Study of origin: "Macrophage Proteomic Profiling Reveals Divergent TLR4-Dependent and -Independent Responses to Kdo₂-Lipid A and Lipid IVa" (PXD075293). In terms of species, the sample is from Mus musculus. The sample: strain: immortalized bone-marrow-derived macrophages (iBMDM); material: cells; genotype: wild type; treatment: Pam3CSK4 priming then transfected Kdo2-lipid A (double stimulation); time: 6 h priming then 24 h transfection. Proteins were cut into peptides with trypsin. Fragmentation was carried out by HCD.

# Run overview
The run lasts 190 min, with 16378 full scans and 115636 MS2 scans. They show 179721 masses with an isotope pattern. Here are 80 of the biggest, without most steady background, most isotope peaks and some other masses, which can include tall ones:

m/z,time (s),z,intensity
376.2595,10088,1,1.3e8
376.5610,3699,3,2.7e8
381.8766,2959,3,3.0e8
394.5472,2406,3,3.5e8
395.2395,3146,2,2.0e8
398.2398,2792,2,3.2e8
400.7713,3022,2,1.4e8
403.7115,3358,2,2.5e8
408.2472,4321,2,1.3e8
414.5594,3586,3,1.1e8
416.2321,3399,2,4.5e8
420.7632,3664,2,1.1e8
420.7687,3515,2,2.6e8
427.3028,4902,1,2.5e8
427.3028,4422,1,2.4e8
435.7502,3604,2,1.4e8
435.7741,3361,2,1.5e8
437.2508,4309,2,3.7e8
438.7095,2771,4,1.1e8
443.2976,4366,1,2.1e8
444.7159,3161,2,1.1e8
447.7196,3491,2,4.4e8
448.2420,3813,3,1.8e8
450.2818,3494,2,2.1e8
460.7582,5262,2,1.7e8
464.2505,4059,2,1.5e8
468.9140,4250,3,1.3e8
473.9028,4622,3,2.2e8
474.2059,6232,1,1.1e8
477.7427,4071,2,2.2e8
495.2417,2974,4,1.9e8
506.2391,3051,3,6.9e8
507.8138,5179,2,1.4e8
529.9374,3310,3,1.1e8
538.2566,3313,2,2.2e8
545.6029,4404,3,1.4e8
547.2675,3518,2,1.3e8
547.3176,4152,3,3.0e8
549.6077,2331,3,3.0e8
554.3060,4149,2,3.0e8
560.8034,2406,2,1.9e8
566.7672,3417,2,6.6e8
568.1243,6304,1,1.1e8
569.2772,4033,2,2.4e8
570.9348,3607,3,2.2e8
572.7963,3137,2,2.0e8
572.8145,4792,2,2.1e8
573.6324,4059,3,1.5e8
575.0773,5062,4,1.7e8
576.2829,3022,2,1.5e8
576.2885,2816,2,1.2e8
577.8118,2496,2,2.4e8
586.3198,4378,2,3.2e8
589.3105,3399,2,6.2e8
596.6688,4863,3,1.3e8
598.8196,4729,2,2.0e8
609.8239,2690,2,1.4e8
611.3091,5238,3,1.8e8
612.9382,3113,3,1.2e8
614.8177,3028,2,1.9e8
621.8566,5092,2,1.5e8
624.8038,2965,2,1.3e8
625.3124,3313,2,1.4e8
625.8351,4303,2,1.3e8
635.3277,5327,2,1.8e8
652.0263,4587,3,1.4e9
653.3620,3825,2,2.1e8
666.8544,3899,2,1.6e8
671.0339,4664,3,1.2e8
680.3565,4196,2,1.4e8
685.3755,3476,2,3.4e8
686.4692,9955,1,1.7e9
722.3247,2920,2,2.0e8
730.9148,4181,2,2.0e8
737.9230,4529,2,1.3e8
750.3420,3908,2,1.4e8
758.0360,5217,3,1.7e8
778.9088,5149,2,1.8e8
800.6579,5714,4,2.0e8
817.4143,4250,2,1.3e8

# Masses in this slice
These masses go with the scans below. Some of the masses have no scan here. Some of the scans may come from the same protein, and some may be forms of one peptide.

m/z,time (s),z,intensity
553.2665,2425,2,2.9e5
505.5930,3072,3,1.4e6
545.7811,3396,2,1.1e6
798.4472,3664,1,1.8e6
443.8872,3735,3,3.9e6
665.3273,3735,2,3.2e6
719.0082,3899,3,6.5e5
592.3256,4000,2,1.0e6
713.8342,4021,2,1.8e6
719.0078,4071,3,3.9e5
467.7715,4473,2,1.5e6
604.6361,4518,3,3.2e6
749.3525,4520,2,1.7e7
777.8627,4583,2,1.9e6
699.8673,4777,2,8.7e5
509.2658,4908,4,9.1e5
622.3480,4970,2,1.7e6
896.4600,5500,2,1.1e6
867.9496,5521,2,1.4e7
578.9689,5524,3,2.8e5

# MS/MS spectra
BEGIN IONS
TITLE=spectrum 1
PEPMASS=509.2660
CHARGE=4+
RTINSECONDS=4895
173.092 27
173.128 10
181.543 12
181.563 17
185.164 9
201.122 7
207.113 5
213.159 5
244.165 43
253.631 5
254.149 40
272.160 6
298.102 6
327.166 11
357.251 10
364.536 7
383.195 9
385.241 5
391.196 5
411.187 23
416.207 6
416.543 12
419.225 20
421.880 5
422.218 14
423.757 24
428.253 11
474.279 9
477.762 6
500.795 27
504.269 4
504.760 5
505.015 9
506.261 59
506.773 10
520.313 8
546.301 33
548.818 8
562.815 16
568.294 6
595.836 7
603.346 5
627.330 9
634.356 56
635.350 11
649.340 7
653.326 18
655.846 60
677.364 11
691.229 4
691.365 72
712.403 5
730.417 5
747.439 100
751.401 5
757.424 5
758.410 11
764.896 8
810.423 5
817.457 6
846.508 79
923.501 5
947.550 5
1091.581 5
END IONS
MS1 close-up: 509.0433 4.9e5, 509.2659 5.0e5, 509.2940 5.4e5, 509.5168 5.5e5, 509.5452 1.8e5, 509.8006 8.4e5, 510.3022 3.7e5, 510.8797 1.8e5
Assigned peaks:
419.225 y5
506.261 y6
253.631 y6++
653.326 y7
327.166 y7++
391.196 y9++
817.457 b7
477.762 b8++
562.815 b10++
627.330 b11++
655.846 b12++
691.365 b13++
764.896 b14++
201.122 y2-NH3
173.092 y4-NH3++
504.760 parent-H2O++++
635.350 int(PSLSLH)
505.015 parent-H2O++++ isotope
Assignment: RYPSLSLHGIEGAFSGSGAK
P(correct): 0.90
Source protein: Cytosolic non-specific dipeptidase (Cndp2, Q9D1A2)

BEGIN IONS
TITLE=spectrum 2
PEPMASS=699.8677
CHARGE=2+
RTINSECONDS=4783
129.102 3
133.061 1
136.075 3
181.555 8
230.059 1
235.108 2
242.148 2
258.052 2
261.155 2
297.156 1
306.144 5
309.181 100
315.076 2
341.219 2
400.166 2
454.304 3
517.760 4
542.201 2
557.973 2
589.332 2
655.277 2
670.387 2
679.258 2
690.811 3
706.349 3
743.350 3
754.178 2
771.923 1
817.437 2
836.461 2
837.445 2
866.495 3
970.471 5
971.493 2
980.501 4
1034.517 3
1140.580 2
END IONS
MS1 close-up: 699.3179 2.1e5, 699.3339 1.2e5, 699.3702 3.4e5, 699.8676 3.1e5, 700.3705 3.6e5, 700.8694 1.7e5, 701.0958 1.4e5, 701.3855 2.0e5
Assigned peaks:
133.061 y1
261.155 y2
589.332 y5
817.437 y7
980.501 y8
306.144 b3
670.387 y6-H2O
136.075 immonium Y
Assignment: AAYLYEVSQLKN
P(correct): 0.90
Source protein: Cytosolic non-specific dipeptidase (Cndp2, Q9D1A2)

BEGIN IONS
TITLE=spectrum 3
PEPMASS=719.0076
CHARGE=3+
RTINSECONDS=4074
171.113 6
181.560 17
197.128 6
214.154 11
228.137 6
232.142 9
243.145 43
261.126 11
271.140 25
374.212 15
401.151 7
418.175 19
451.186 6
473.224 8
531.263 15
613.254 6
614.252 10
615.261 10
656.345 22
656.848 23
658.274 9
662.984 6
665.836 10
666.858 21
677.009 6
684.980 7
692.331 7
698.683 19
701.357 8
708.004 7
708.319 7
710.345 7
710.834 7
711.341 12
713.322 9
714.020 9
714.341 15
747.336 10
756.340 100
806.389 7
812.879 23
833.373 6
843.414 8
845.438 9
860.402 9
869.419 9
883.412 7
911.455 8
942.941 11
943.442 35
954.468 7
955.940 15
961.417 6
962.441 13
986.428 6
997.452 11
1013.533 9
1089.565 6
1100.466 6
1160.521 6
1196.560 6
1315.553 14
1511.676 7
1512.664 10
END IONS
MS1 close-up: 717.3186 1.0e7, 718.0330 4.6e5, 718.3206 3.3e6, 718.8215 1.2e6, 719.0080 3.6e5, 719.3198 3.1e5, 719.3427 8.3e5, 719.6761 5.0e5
Assigned peaks:
1100.466 y10
1315.553 y13
658.274 y13++
1511.676 y15
756.340 y15++
812.879 y16++
869.419 y17++
942.941 y18++
271.140 b2
418.175 b3
531.263 b4
883.412 b17++
747.336 y15-H2O++
401.151 b3-NH3
243.145 a2
713.322 parent-NH3+++
197.128 int(PV)
261.126 int(M[+15.9949]L)
374.212 int(M[+15.9949]LL)
Assignment: [+57.0215]-NVM[+15.9949]LLPVGSADDGAHSQNEK
P(correct): 0.35
Source protein: Cytosolic non-specific dipeptidase (Cndp2, Q9D1A2), if the peptide is right

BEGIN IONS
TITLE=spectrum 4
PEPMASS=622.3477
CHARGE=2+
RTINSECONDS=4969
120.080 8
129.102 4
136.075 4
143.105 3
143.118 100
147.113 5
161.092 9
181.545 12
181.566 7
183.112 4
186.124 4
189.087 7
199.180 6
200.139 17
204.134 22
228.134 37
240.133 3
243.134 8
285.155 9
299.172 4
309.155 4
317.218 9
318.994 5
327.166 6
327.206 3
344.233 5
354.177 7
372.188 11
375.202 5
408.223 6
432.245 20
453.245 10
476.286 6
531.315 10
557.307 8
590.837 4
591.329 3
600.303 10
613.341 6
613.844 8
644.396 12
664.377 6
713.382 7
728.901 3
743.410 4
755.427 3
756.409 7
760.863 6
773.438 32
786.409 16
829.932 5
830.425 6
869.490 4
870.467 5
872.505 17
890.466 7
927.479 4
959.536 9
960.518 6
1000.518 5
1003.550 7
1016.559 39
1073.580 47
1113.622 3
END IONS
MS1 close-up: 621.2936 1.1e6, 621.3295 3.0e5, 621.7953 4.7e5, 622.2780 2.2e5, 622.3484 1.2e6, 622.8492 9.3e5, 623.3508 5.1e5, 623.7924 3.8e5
Assigned peaks:
147.113 y1
204.134 y2
317.218 y3
432.245 y4
531.315 y5
644.396 y6
773.438 y7
872.505 y8
959.536 y9
1016.559 y10
1073.580 y11
228.134 b2
285.155 b3
372.188 b4
600.303 b6
713.382 b7
927.479 b9
129.102 y1-H2O
186.124 y2-H2O
755.427 y7-H2O
756.409 y7-NH3
354.177 b4-H2O
453.245 b5-H2O
143.118 a1
200.139 a2
613.341 parent-H2O++
243.134 int(EL)
613.844 parent-H2O++ isotope
Assignment: [+57.0215]-LGGSVELVDIGK
P(correct): 0.80
Source protein: Cytosolic non-specific dipeptidase (Cndp2, Q9D1A2), if the peptide is right

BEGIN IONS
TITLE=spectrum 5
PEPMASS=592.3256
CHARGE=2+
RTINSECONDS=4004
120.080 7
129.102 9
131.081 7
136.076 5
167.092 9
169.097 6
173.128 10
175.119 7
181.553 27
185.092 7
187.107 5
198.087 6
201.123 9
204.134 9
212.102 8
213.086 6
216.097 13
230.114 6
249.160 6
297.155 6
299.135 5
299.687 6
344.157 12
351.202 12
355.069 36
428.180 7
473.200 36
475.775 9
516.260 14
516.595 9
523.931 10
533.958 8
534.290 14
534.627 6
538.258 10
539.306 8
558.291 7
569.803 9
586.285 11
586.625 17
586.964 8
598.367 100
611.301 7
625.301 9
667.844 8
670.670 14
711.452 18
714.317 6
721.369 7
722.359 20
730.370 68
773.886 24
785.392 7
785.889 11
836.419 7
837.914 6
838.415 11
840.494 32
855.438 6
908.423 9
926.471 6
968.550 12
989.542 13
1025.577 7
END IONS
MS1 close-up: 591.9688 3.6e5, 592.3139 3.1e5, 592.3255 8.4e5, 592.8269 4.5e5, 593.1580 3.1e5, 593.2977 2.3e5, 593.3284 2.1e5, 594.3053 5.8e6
Assigned peaks:
175.119 y1
598.367 y5
299.687 y5++
711.452 y6
840.494 y7
968.550 y8
1025.577 y9
216.097 b2
344.157 b3
473.200 b4
586.285 b5
475.775 y8-H2O++
198.087 b2-H2O
131.081 a1
558.291 a5
Assignment: [+57.0215]-TGQEIPVNLR
P(correct): 0.90
Source protein: Cytosolic non-specific dipeptidase (Cndp2, Q9D1A2)

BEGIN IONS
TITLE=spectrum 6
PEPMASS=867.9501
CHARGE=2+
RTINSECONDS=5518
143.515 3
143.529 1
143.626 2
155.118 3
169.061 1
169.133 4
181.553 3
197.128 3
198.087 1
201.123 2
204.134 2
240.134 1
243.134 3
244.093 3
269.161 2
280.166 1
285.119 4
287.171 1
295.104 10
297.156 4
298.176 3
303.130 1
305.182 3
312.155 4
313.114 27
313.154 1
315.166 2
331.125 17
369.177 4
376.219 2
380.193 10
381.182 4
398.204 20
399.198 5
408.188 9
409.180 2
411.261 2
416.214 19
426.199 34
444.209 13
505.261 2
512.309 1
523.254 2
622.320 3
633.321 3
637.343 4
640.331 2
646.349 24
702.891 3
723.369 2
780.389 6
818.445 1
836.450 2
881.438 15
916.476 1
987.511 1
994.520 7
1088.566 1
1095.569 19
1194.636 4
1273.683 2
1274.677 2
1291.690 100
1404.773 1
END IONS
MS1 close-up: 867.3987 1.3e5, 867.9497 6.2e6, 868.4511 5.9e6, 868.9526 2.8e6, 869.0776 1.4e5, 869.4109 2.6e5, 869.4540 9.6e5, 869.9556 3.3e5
Assigned peaks:
204.134 y2
305.182 y3
376.219 y4
505.261 y5
633.321 y6
780.389 y7
881.438 y8
994.520 y9
1095.569 y10
1194.636 y11
1291.690 y12
646.349 y12++
1404.773 y13
702.891 y13++
244.093 b3
331.125 b4
444.209 b5
640.331 b7
287.171 y3-H2O
1273.683 y12-H2O
637.343 y12-H2O++
169.061 b2-H2O
313.114 b4-H2O
426.199 b5-H2O
523.254 b6-H2O
622.320 b7-H2O
723.369 b8-H2O
836.450 b9-H2O
303.130 a4
416.214 a5
169.133 int(PV-CO)
197.128 int(PV)
201.123 int(SI)
280.166 int(SIP-H2O)
298.176 int(SIP)
315.166 int(GGSI)
411.261 int(IPVT)
512.309 int(PVTLT)
1274.677 y12-H2O isotope
Assignment: EGGSIPVTLTFQEATGK
P(correct): 0.99
Source protein: Cytosolic non-specific dipeptidase (Cndp2, Q9D1A2)

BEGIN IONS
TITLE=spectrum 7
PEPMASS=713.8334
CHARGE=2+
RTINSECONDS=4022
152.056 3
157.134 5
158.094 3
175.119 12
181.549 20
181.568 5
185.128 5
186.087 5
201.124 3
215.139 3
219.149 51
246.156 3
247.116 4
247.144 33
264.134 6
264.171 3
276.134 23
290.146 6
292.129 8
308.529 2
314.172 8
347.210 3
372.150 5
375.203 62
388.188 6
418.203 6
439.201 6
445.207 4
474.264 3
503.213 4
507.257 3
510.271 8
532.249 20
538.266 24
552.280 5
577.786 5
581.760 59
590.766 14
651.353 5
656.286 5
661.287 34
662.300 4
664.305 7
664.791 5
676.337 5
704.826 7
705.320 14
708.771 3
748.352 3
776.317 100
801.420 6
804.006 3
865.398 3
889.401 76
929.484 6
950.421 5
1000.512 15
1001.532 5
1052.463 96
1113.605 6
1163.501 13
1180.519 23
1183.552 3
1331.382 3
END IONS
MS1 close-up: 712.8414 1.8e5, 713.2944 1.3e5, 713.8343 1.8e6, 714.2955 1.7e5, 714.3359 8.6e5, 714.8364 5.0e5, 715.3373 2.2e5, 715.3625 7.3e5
Assigned peaks:
175.119 y1
290.146 y2
418.203 y3
532.249 y4
661.287 y5
776.317 y6
889.401 y7
445.207 y7++
1052.463 y8
1180.519 y9
590.766 y9++
664.305 y10++
247.144 b2
375.203 b3
538.266 b4
651.353 b5
158.094 y1-NH3
1163.501 y9-NH3
581.760 y9-H2O++
219.149 a2
347.210 a3
510.271 a4
704.826 parent-H2O++
705.320 parent-NH3++
264.134 int(QY-CO)
276.134 int(FQ)
292.129 int(QY)
372.150 int(ENQ)
552.280 int(FQYI)
Assignment: VFQYIDENQDR
P(correct): 0.99
Source protein: Cytosolic non-specific dipeptidase (Cndp2, Q9D1A2)

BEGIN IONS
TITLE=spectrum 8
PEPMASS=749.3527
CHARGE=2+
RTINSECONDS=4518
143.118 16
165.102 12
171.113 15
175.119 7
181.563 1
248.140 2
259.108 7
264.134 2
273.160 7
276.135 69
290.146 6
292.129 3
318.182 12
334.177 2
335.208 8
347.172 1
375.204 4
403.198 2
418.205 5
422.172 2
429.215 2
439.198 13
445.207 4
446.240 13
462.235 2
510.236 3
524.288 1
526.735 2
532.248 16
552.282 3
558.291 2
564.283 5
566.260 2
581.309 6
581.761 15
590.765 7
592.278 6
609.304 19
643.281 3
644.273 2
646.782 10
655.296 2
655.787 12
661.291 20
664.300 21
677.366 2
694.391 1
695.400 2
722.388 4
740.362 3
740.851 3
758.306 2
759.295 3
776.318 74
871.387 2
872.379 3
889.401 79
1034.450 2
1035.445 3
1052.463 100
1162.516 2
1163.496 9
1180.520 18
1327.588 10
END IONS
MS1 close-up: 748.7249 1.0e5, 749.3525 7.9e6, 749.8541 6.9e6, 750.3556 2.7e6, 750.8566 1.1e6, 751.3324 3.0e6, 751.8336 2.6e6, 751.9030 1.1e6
Compared with scan 7, the neutral mass is about 71.04 Da heavier. Shared peaks include that scan's y5, y6, y7, y7++, y8, y9, y9++ and y10++. Moved by the same mass: that scan's b2 to 318.182 (b3 here), b3 to 446.240 (b4 here), b4 to 609.304 (b5 here), b5 to 722.388 (b6 here).
Assigned peaks:
175.119 y1
290.146 y2
418.205 y3
532.248 y4
661.291 y5
776.318 y6
889.401 y7
445.207 y7++
1052.463 y8
526.735 y8++
1180.520 y9
590.765 y9++
1327.588 y10
664.300 y10++
171.113 b2
318.182 b3
446.240 b4
609.304 b5
722.388 b6
643.281 y5-H2O
758.306 y6-H2O
759.295 y6-NH3
871.387 y7-H2O
872.379 y7-NH3
1034.450 y8-H2O
1035.445 y8-NH3
1162.516 y9-H2O
1163.496 y9-NH3
581.761 y9-H2O++
655.296 y10-H2O++
655.787 y10-NH3++
429.215 b4-NH3
592.278 b5-NH3
143.118 a2
581.309 a5
694.391 a6
248.140 int(FQ-CO)
264.134 int(QY-CO)
276.135 int(FQ)
292.129 int(QY)
375.204 int(VFQ)
439.198 int(FQY)
552.282 int(FQYI)
Assignment: AVFQYIDENQDR
P(correct): 0.99
Source protein: Cytosolic non-specific dipeptidase (Cndp2, Q9D1A2)

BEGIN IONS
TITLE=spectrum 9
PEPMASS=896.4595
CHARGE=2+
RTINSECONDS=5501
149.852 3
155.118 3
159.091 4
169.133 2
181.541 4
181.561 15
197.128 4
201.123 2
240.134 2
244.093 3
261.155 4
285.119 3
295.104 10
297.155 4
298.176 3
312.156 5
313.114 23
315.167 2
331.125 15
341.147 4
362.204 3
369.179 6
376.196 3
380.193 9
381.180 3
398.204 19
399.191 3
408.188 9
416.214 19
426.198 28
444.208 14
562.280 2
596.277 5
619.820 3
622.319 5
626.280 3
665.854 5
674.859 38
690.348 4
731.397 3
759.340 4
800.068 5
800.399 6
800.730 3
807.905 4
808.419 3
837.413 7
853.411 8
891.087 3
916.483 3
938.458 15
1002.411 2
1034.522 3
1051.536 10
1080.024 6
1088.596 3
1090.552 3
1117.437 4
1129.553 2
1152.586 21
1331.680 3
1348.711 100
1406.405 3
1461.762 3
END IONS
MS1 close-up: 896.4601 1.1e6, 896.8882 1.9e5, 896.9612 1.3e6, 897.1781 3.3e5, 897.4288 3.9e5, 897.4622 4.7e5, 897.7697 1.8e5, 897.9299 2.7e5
Assigned peaks: none
Assignment: unknown

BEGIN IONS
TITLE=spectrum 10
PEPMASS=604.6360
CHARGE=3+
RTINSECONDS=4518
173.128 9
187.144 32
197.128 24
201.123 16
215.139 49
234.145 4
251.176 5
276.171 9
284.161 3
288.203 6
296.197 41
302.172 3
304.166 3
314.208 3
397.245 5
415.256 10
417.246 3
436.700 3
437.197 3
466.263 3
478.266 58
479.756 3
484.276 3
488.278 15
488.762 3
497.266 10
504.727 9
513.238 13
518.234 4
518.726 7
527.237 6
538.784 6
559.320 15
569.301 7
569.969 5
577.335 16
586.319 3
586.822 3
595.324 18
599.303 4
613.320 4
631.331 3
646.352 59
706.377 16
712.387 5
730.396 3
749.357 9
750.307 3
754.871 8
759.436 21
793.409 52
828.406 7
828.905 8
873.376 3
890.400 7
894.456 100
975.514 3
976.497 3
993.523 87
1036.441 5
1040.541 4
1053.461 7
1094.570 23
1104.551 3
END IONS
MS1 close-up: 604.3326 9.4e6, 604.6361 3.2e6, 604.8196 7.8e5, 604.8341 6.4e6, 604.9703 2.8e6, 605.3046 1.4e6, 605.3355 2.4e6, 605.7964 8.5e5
Assigned peaks:
288.203 y2
417.246 y3
488.278 y4
559.320 y5
646.352 y6
759.436 y7
754.871 y14++
828.406 y15++
304.166 b2
890.400 b8
1053.461 b9
527.237 b9++
873.376 b8-NH3
436.700 b8-H2O++
1036.441 b9-NH3
518.234 b9-H2O++
518.726 b9-NH3++
276.171 a2
828.905 y15++ isotope
Assignment: [+57.0215]-VFDKDGNGYISAAELR
P(correct): 0.85
Source protein: Calmodulin-1 (Calm1, P0DP26)

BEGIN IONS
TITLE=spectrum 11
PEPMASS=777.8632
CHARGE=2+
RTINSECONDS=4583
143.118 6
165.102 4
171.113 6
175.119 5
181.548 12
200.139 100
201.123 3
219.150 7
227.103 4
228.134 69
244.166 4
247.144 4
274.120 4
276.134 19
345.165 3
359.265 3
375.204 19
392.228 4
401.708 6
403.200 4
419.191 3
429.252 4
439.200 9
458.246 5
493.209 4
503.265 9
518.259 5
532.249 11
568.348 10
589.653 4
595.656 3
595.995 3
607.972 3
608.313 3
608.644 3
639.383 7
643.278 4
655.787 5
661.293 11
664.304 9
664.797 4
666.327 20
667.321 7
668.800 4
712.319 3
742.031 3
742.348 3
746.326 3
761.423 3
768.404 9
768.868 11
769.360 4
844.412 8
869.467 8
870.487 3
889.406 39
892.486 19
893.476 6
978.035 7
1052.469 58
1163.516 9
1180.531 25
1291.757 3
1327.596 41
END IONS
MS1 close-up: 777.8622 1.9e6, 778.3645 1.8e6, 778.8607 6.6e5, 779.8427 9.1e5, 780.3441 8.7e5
Against scan 8, this peptide measures about 57.02 Da heavier. Recurring here: that scan's y1, y4, y5, y7, y8, y9, y10 and y10++. Moved by the same mass: that scan's b2 to 228.134, b3 to 375.204, b4 to 503.265, b5 to 666.327.
Assigned peaks:
175.119 y1
532.249 y4
661.293 y5
889.406 y7
1052.469 y8
1180.531 y9
1327.596 y10
664.304 y10++
228.134 b2
375.204 b3
503.265 b4
666.327 b5
643.278 y5-H2O
655.787 y10-NH3++
200.139 a2
768.868 parent-H2O++
769.360 parent-NH3++
219.150 int(VF-CO)
247.144 int(VF)
276.134 int(FQ)
439.200 int(FQY)
Assignment: [+57.0215]-AVFQYIDENQDR
P(correct): 0.65
Source protein: Cytosolic non-specific dipeptidase (Cndp2, Q9D1A2), if the peptide is right

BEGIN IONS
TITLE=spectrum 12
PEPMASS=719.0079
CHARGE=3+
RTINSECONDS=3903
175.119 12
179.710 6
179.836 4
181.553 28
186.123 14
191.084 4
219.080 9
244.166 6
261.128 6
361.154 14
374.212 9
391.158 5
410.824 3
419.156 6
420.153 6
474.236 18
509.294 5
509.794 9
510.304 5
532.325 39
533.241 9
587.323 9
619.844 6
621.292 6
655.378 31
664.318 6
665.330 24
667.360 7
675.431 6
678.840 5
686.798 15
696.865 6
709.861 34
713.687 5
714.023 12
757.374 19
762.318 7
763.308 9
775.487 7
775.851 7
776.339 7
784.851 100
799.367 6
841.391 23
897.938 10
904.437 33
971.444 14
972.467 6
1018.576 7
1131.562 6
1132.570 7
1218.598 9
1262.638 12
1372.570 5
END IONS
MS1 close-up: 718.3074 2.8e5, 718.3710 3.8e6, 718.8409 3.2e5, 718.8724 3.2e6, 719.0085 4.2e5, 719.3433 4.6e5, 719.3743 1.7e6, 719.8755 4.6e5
Assigned peaks:
799.367 y6
1372.570 y13
686.798 y13++
784.851 y15++
841.391 y16++
897.938 y17++
971.444 y18++
361.154 b3
474.236 b4
587.323 b5
775.851 y15-H2O++
776.339 y15-NH3++
186.123 a2
374.212 int(M[+15.9949]LL)
Assignment: NVM[+15.9949]LLPVGSADDGAH[+57.0215]SQNEK
P(correct): 0.20
Other contenders: NVM[+15.9949]LLPVGSADDGAHSQNE[+57.0215]K (confidence 0.10)
Source protein: Cytosolic non-specific dipeptidase (Cndp2, Q9D1A2), if the peptide is right

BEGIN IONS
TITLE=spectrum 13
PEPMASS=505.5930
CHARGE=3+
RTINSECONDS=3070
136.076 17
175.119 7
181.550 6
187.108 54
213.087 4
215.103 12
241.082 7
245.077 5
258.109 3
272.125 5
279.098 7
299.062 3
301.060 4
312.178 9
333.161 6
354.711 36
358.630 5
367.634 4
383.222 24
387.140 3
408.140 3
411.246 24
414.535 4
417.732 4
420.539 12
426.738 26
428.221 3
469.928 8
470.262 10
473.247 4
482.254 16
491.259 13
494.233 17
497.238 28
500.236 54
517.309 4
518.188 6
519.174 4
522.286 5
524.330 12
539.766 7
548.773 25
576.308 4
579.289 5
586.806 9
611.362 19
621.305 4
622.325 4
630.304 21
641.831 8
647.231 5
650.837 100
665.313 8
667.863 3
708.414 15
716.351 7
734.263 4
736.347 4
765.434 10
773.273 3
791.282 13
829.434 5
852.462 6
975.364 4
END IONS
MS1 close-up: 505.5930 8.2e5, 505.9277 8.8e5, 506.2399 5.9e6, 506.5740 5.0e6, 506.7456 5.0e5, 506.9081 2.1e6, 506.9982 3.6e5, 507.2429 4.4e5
Assigned peaks:
579.289 y4
716.351 y5
829.434 y6
522.286 y8++
586.806 y9++
622.325 y10++
650.837 y11++
215.103 b2
272.125 b3
641.831 y11-H2O++
187.108 a2
258.109 int(GAE)
Assignment: DVGAETLLHSC[+57.0215]KK[+57.0215]
P(correct): 0.45
Other contenders: DVGAETLLHSC[+57.0215]K[+57.0215]K (confidence 0.25)
Source protein: Cytosolic non-specific dipeptidase (Cndp2, Q9D1A2), if the peptide is right

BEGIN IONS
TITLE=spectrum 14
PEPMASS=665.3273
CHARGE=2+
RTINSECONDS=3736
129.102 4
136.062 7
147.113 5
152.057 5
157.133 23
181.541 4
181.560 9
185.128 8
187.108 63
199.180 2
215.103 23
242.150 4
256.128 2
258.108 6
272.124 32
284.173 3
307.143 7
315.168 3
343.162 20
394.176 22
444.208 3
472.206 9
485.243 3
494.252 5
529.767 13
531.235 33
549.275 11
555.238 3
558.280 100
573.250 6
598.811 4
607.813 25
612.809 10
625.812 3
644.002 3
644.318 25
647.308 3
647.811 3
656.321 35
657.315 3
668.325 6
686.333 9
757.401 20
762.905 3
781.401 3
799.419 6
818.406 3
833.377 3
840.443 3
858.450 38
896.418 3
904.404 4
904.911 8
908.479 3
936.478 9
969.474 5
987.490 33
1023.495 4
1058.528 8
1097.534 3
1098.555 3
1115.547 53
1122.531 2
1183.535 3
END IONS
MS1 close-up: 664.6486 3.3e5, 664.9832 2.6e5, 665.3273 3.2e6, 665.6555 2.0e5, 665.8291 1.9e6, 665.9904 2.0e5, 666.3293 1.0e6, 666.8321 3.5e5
Assigned peaks:
147.113 y1
307.143 y2
394.176 y3
531.235 y4
644.318 y5
757.401 y6
858.450 y7
987.490 y8
494.252 y8++
1058.528 y9
529.767 y9++
1115.547 y10
558.280 y10++
607.813 y11++
215.103 b2
272.124 b3
343.162 b4
472.206 b5
573.250 b6
686.333 b7
799.419 b8
936.478 b9
1183.535 b11
129.102 y1-H2O
840.443 y7-H2O
969.474 y8-H2O
485.243 y8-H2O++
1097.534 y10-H2O
549.275 y10-H2O++
598.811 y11-H2O++
555.238 b6-H2O
668.325 b7-H2O
781.401 b8-H2O
187.108 a2
315.168 a4
444.208 a5
908.479 a9
656.321 parent-H2O++
258.108 int(GAE)
Assignment: DVGAETLLHSC[+57.0215]K
P(correct): 0.99
Source protein: Cytosolic non-specific dipeptidase (Cndp2, Q9D1A2)

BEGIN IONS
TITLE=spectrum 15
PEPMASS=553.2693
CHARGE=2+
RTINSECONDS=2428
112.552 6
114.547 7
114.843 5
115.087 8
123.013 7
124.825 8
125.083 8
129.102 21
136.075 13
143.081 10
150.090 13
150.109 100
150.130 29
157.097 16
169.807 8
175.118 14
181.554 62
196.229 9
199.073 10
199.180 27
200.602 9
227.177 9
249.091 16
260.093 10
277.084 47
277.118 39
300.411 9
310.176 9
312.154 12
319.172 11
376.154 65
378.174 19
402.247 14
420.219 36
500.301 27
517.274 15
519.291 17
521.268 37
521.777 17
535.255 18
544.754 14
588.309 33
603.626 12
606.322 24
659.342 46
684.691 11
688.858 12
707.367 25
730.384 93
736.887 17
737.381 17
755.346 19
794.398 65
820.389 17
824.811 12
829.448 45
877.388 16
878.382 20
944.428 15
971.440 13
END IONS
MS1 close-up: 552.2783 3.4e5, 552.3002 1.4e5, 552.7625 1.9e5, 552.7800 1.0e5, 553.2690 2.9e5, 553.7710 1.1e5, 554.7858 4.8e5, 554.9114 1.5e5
Assigned peaks:
175.118 y1
402.247 y3
517.274 y4
588.309 y5
659.342 y6
730.384 y7
829.448 y8
277.084 b2
376.154 b3
312.154 b3-CH4SO
249.091 a2
521.268 parent-CH4SO++
544.754 parent-NH3++
Assignment: M[+15.9949]EVAAADVQR
P(correct): 0.99
Source protein: Cytosolic non-specific dipeptidase (Cndp2, Q9D1A2)

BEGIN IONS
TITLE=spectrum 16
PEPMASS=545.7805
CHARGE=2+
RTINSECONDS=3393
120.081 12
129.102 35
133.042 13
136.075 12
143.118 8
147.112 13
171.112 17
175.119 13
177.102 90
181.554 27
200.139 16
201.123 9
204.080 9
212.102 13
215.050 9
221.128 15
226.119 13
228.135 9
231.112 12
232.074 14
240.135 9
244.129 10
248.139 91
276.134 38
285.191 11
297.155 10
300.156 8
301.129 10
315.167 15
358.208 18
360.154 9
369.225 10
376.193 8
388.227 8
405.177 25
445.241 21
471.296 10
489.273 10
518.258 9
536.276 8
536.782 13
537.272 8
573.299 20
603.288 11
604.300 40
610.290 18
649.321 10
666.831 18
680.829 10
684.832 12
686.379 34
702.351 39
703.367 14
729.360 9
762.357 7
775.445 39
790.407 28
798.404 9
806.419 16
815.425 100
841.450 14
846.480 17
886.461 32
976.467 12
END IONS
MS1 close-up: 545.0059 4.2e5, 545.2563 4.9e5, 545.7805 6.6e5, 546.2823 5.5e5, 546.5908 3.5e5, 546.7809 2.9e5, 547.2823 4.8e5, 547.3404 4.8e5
Assigned peaks:
147.112 y1
358.208 y3
445.241 y4
573.299 y5
686.379 y6
815.425 y7
886.461 y8
276.134 b2
405.177 b3
518.258 b4
129.102 y1-H2O
244.129 y2-NH3
798.404 y7-NH3
177.102 a1
248.139 a2
212.102 int(PN)
120.081 immonium F
Assignment: [+57.0215]-FAELQSPNK
P(correct): 0.80
Source protein: Cytosolic non-specific dipeptidase (Cndp2, Q9D1A2), if the peptide is right

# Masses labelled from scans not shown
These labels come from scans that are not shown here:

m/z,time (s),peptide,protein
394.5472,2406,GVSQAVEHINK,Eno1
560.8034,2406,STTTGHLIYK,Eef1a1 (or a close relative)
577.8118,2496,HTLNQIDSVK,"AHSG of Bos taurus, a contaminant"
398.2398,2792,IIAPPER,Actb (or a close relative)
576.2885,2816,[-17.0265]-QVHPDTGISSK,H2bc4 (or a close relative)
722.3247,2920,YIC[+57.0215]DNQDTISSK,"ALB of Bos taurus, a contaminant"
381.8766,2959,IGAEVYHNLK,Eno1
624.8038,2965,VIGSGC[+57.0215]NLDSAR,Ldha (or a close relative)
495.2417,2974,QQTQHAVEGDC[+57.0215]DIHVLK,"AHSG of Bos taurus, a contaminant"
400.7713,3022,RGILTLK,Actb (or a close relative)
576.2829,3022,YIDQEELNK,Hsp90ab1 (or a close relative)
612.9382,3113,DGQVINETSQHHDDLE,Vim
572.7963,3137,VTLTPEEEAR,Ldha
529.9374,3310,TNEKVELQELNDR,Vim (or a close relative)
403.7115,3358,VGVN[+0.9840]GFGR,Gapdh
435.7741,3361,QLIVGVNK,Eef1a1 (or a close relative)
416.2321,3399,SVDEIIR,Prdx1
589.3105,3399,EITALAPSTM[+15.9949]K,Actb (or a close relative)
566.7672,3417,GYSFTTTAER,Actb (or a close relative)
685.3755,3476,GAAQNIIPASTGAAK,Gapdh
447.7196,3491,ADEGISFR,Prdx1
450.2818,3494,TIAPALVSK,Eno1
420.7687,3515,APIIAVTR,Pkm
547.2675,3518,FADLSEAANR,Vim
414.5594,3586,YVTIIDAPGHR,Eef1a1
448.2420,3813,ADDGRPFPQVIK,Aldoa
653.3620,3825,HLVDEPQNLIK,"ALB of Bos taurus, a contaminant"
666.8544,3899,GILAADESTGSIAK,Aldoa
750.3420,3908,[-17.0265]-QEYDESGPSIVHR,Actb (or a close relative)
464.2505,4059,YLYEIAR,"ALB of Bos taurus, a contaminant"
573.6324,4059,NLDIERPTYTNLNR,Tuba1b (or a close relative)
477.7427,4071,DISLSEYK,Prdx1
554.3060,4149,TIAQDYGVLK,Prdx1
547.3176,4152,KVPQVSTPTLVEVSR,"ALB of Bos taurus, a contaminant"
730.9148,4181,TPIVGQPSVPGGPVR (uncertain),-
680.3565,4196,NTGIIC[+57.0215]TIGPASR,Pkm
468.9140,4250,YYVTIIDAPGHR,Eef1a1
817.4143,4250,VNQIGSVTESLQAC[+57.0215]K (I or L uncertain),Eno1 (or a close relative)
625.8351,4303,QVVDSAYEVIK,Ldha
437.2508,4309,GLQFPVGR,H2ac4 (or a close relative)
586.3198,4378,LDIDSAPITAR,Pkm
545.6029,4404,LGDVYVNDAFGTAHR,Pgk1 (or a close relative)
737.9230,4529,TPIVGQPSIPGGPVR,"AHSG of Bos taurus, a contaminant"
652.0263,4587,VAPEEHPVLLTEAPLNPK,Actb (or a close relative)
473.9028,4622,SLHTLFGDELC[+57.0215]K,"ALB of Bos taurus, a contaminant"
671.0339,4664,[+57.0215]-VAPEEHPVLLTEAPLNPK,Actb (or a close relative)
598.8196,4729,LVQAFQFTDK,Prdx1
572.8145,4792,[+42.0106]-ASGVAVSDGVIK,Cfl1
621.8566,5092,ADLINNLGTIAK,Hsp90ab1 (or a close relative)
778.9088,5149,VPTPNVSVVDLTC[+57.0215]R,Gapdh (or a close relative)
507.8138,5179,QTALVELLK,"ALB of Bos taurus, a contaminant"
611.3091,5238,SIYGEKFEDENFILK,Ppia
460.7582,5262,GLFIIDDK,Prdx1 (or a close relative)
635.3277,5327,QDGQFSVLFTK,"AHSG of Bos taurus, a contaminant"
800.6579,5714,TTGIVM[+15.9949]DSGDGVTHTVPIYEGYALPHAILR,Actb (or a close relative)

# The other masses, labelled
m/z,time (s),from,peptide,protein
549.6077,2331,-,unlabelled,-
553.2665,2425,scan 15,M[+15.9949]EVAAADVQR,Cndp2
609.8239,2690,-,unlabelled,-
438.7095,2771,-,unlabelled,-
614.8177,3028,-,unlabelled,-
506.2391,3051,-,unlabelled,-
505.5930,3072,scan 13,DVGAETLLHSC[+57.0215]KK[+57.0215] (only a guess),"Cndp2, if the peptide is right"
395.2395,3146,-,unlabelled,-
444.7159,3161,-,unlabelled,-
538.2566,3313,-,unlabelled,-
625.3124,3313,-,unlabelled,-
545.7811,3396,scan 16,[+57.0215]-FAELQSPNK (uncertain),"Cndp2, if the peptide is right"
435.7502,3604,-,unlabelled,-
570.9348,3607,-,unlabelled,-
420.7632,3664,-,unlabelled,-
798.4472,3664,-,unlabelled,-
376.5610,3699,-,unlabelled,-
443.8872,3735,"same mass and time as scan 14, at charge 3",DVGAETLLHSC[+57.0215]K,Cndp2
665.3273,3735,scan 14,DVGAETLLHSC[+57.0215]K,Cndp2
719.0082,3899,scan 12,NVM[+15.9949]LLPVGSADDGAH[+57.0215]SQNEK (only a guess),"Cndp2, if the peptide is right"
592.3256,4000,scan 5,[+57.0215]-TGQEIPVNLR,Cndp2
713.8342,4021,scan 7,VFQYIDENQDR,Cndp2
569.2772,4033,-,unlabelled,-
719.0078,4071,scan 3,[+57.0215]-NVM[+15.9949]LLPVGSADDGAHSQNEK (only a guess),"Cndp2, if the peptide is right"
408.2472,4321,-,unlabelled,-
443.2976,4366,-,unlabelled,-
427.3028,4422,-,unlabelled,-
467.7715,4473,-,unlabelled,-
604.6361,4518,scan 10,[+57.0215]-VFDKDGNGYISAAELR,Calm1
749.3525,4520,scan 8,AVFQYIDENQDR,Cndp2
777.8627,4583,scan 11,[+57.0215]-AVFQYIDENQDR (uncertain),"Cndp2, if the peptide is right"
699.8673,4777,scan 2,AAYLYEVSQLKN,Cndp2
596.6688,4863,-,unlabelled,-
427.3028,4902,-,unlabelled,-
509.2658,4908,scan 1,RYPSLSLHGIEGAFSGSGAK,Cndp2
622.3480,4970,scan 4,[+57.0215]-LGGSVELVDIGK (uncertain),"Cndp2, if the peptide is right"
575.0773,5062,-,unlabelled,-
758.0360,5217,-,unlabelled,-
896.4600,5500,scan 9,unlabelled,-
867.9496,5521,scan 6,EGGSIPVTLTFQEATGK,Cndp2
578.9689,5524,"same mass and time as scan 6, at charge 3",EGGSIPVTLTFQEATGK,Cndp2
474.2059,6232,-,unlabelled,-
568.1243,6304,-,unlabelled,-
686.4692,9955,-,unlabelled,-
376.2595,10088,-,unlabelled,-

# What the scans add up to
- Scans 1, 2, 5, 6, 7, 8, 14 and 15: 8 peptides of Cytosolic non-specific dipeptidase (Cndp2, Q9D1A2). These scans cover residues 6-17, 45-54, 150-159, 290-301, 310-329, 414-430 and 464-475 of its 475 residues. Scans 3, 4, 11, 12, 13 and 16 may belong here too.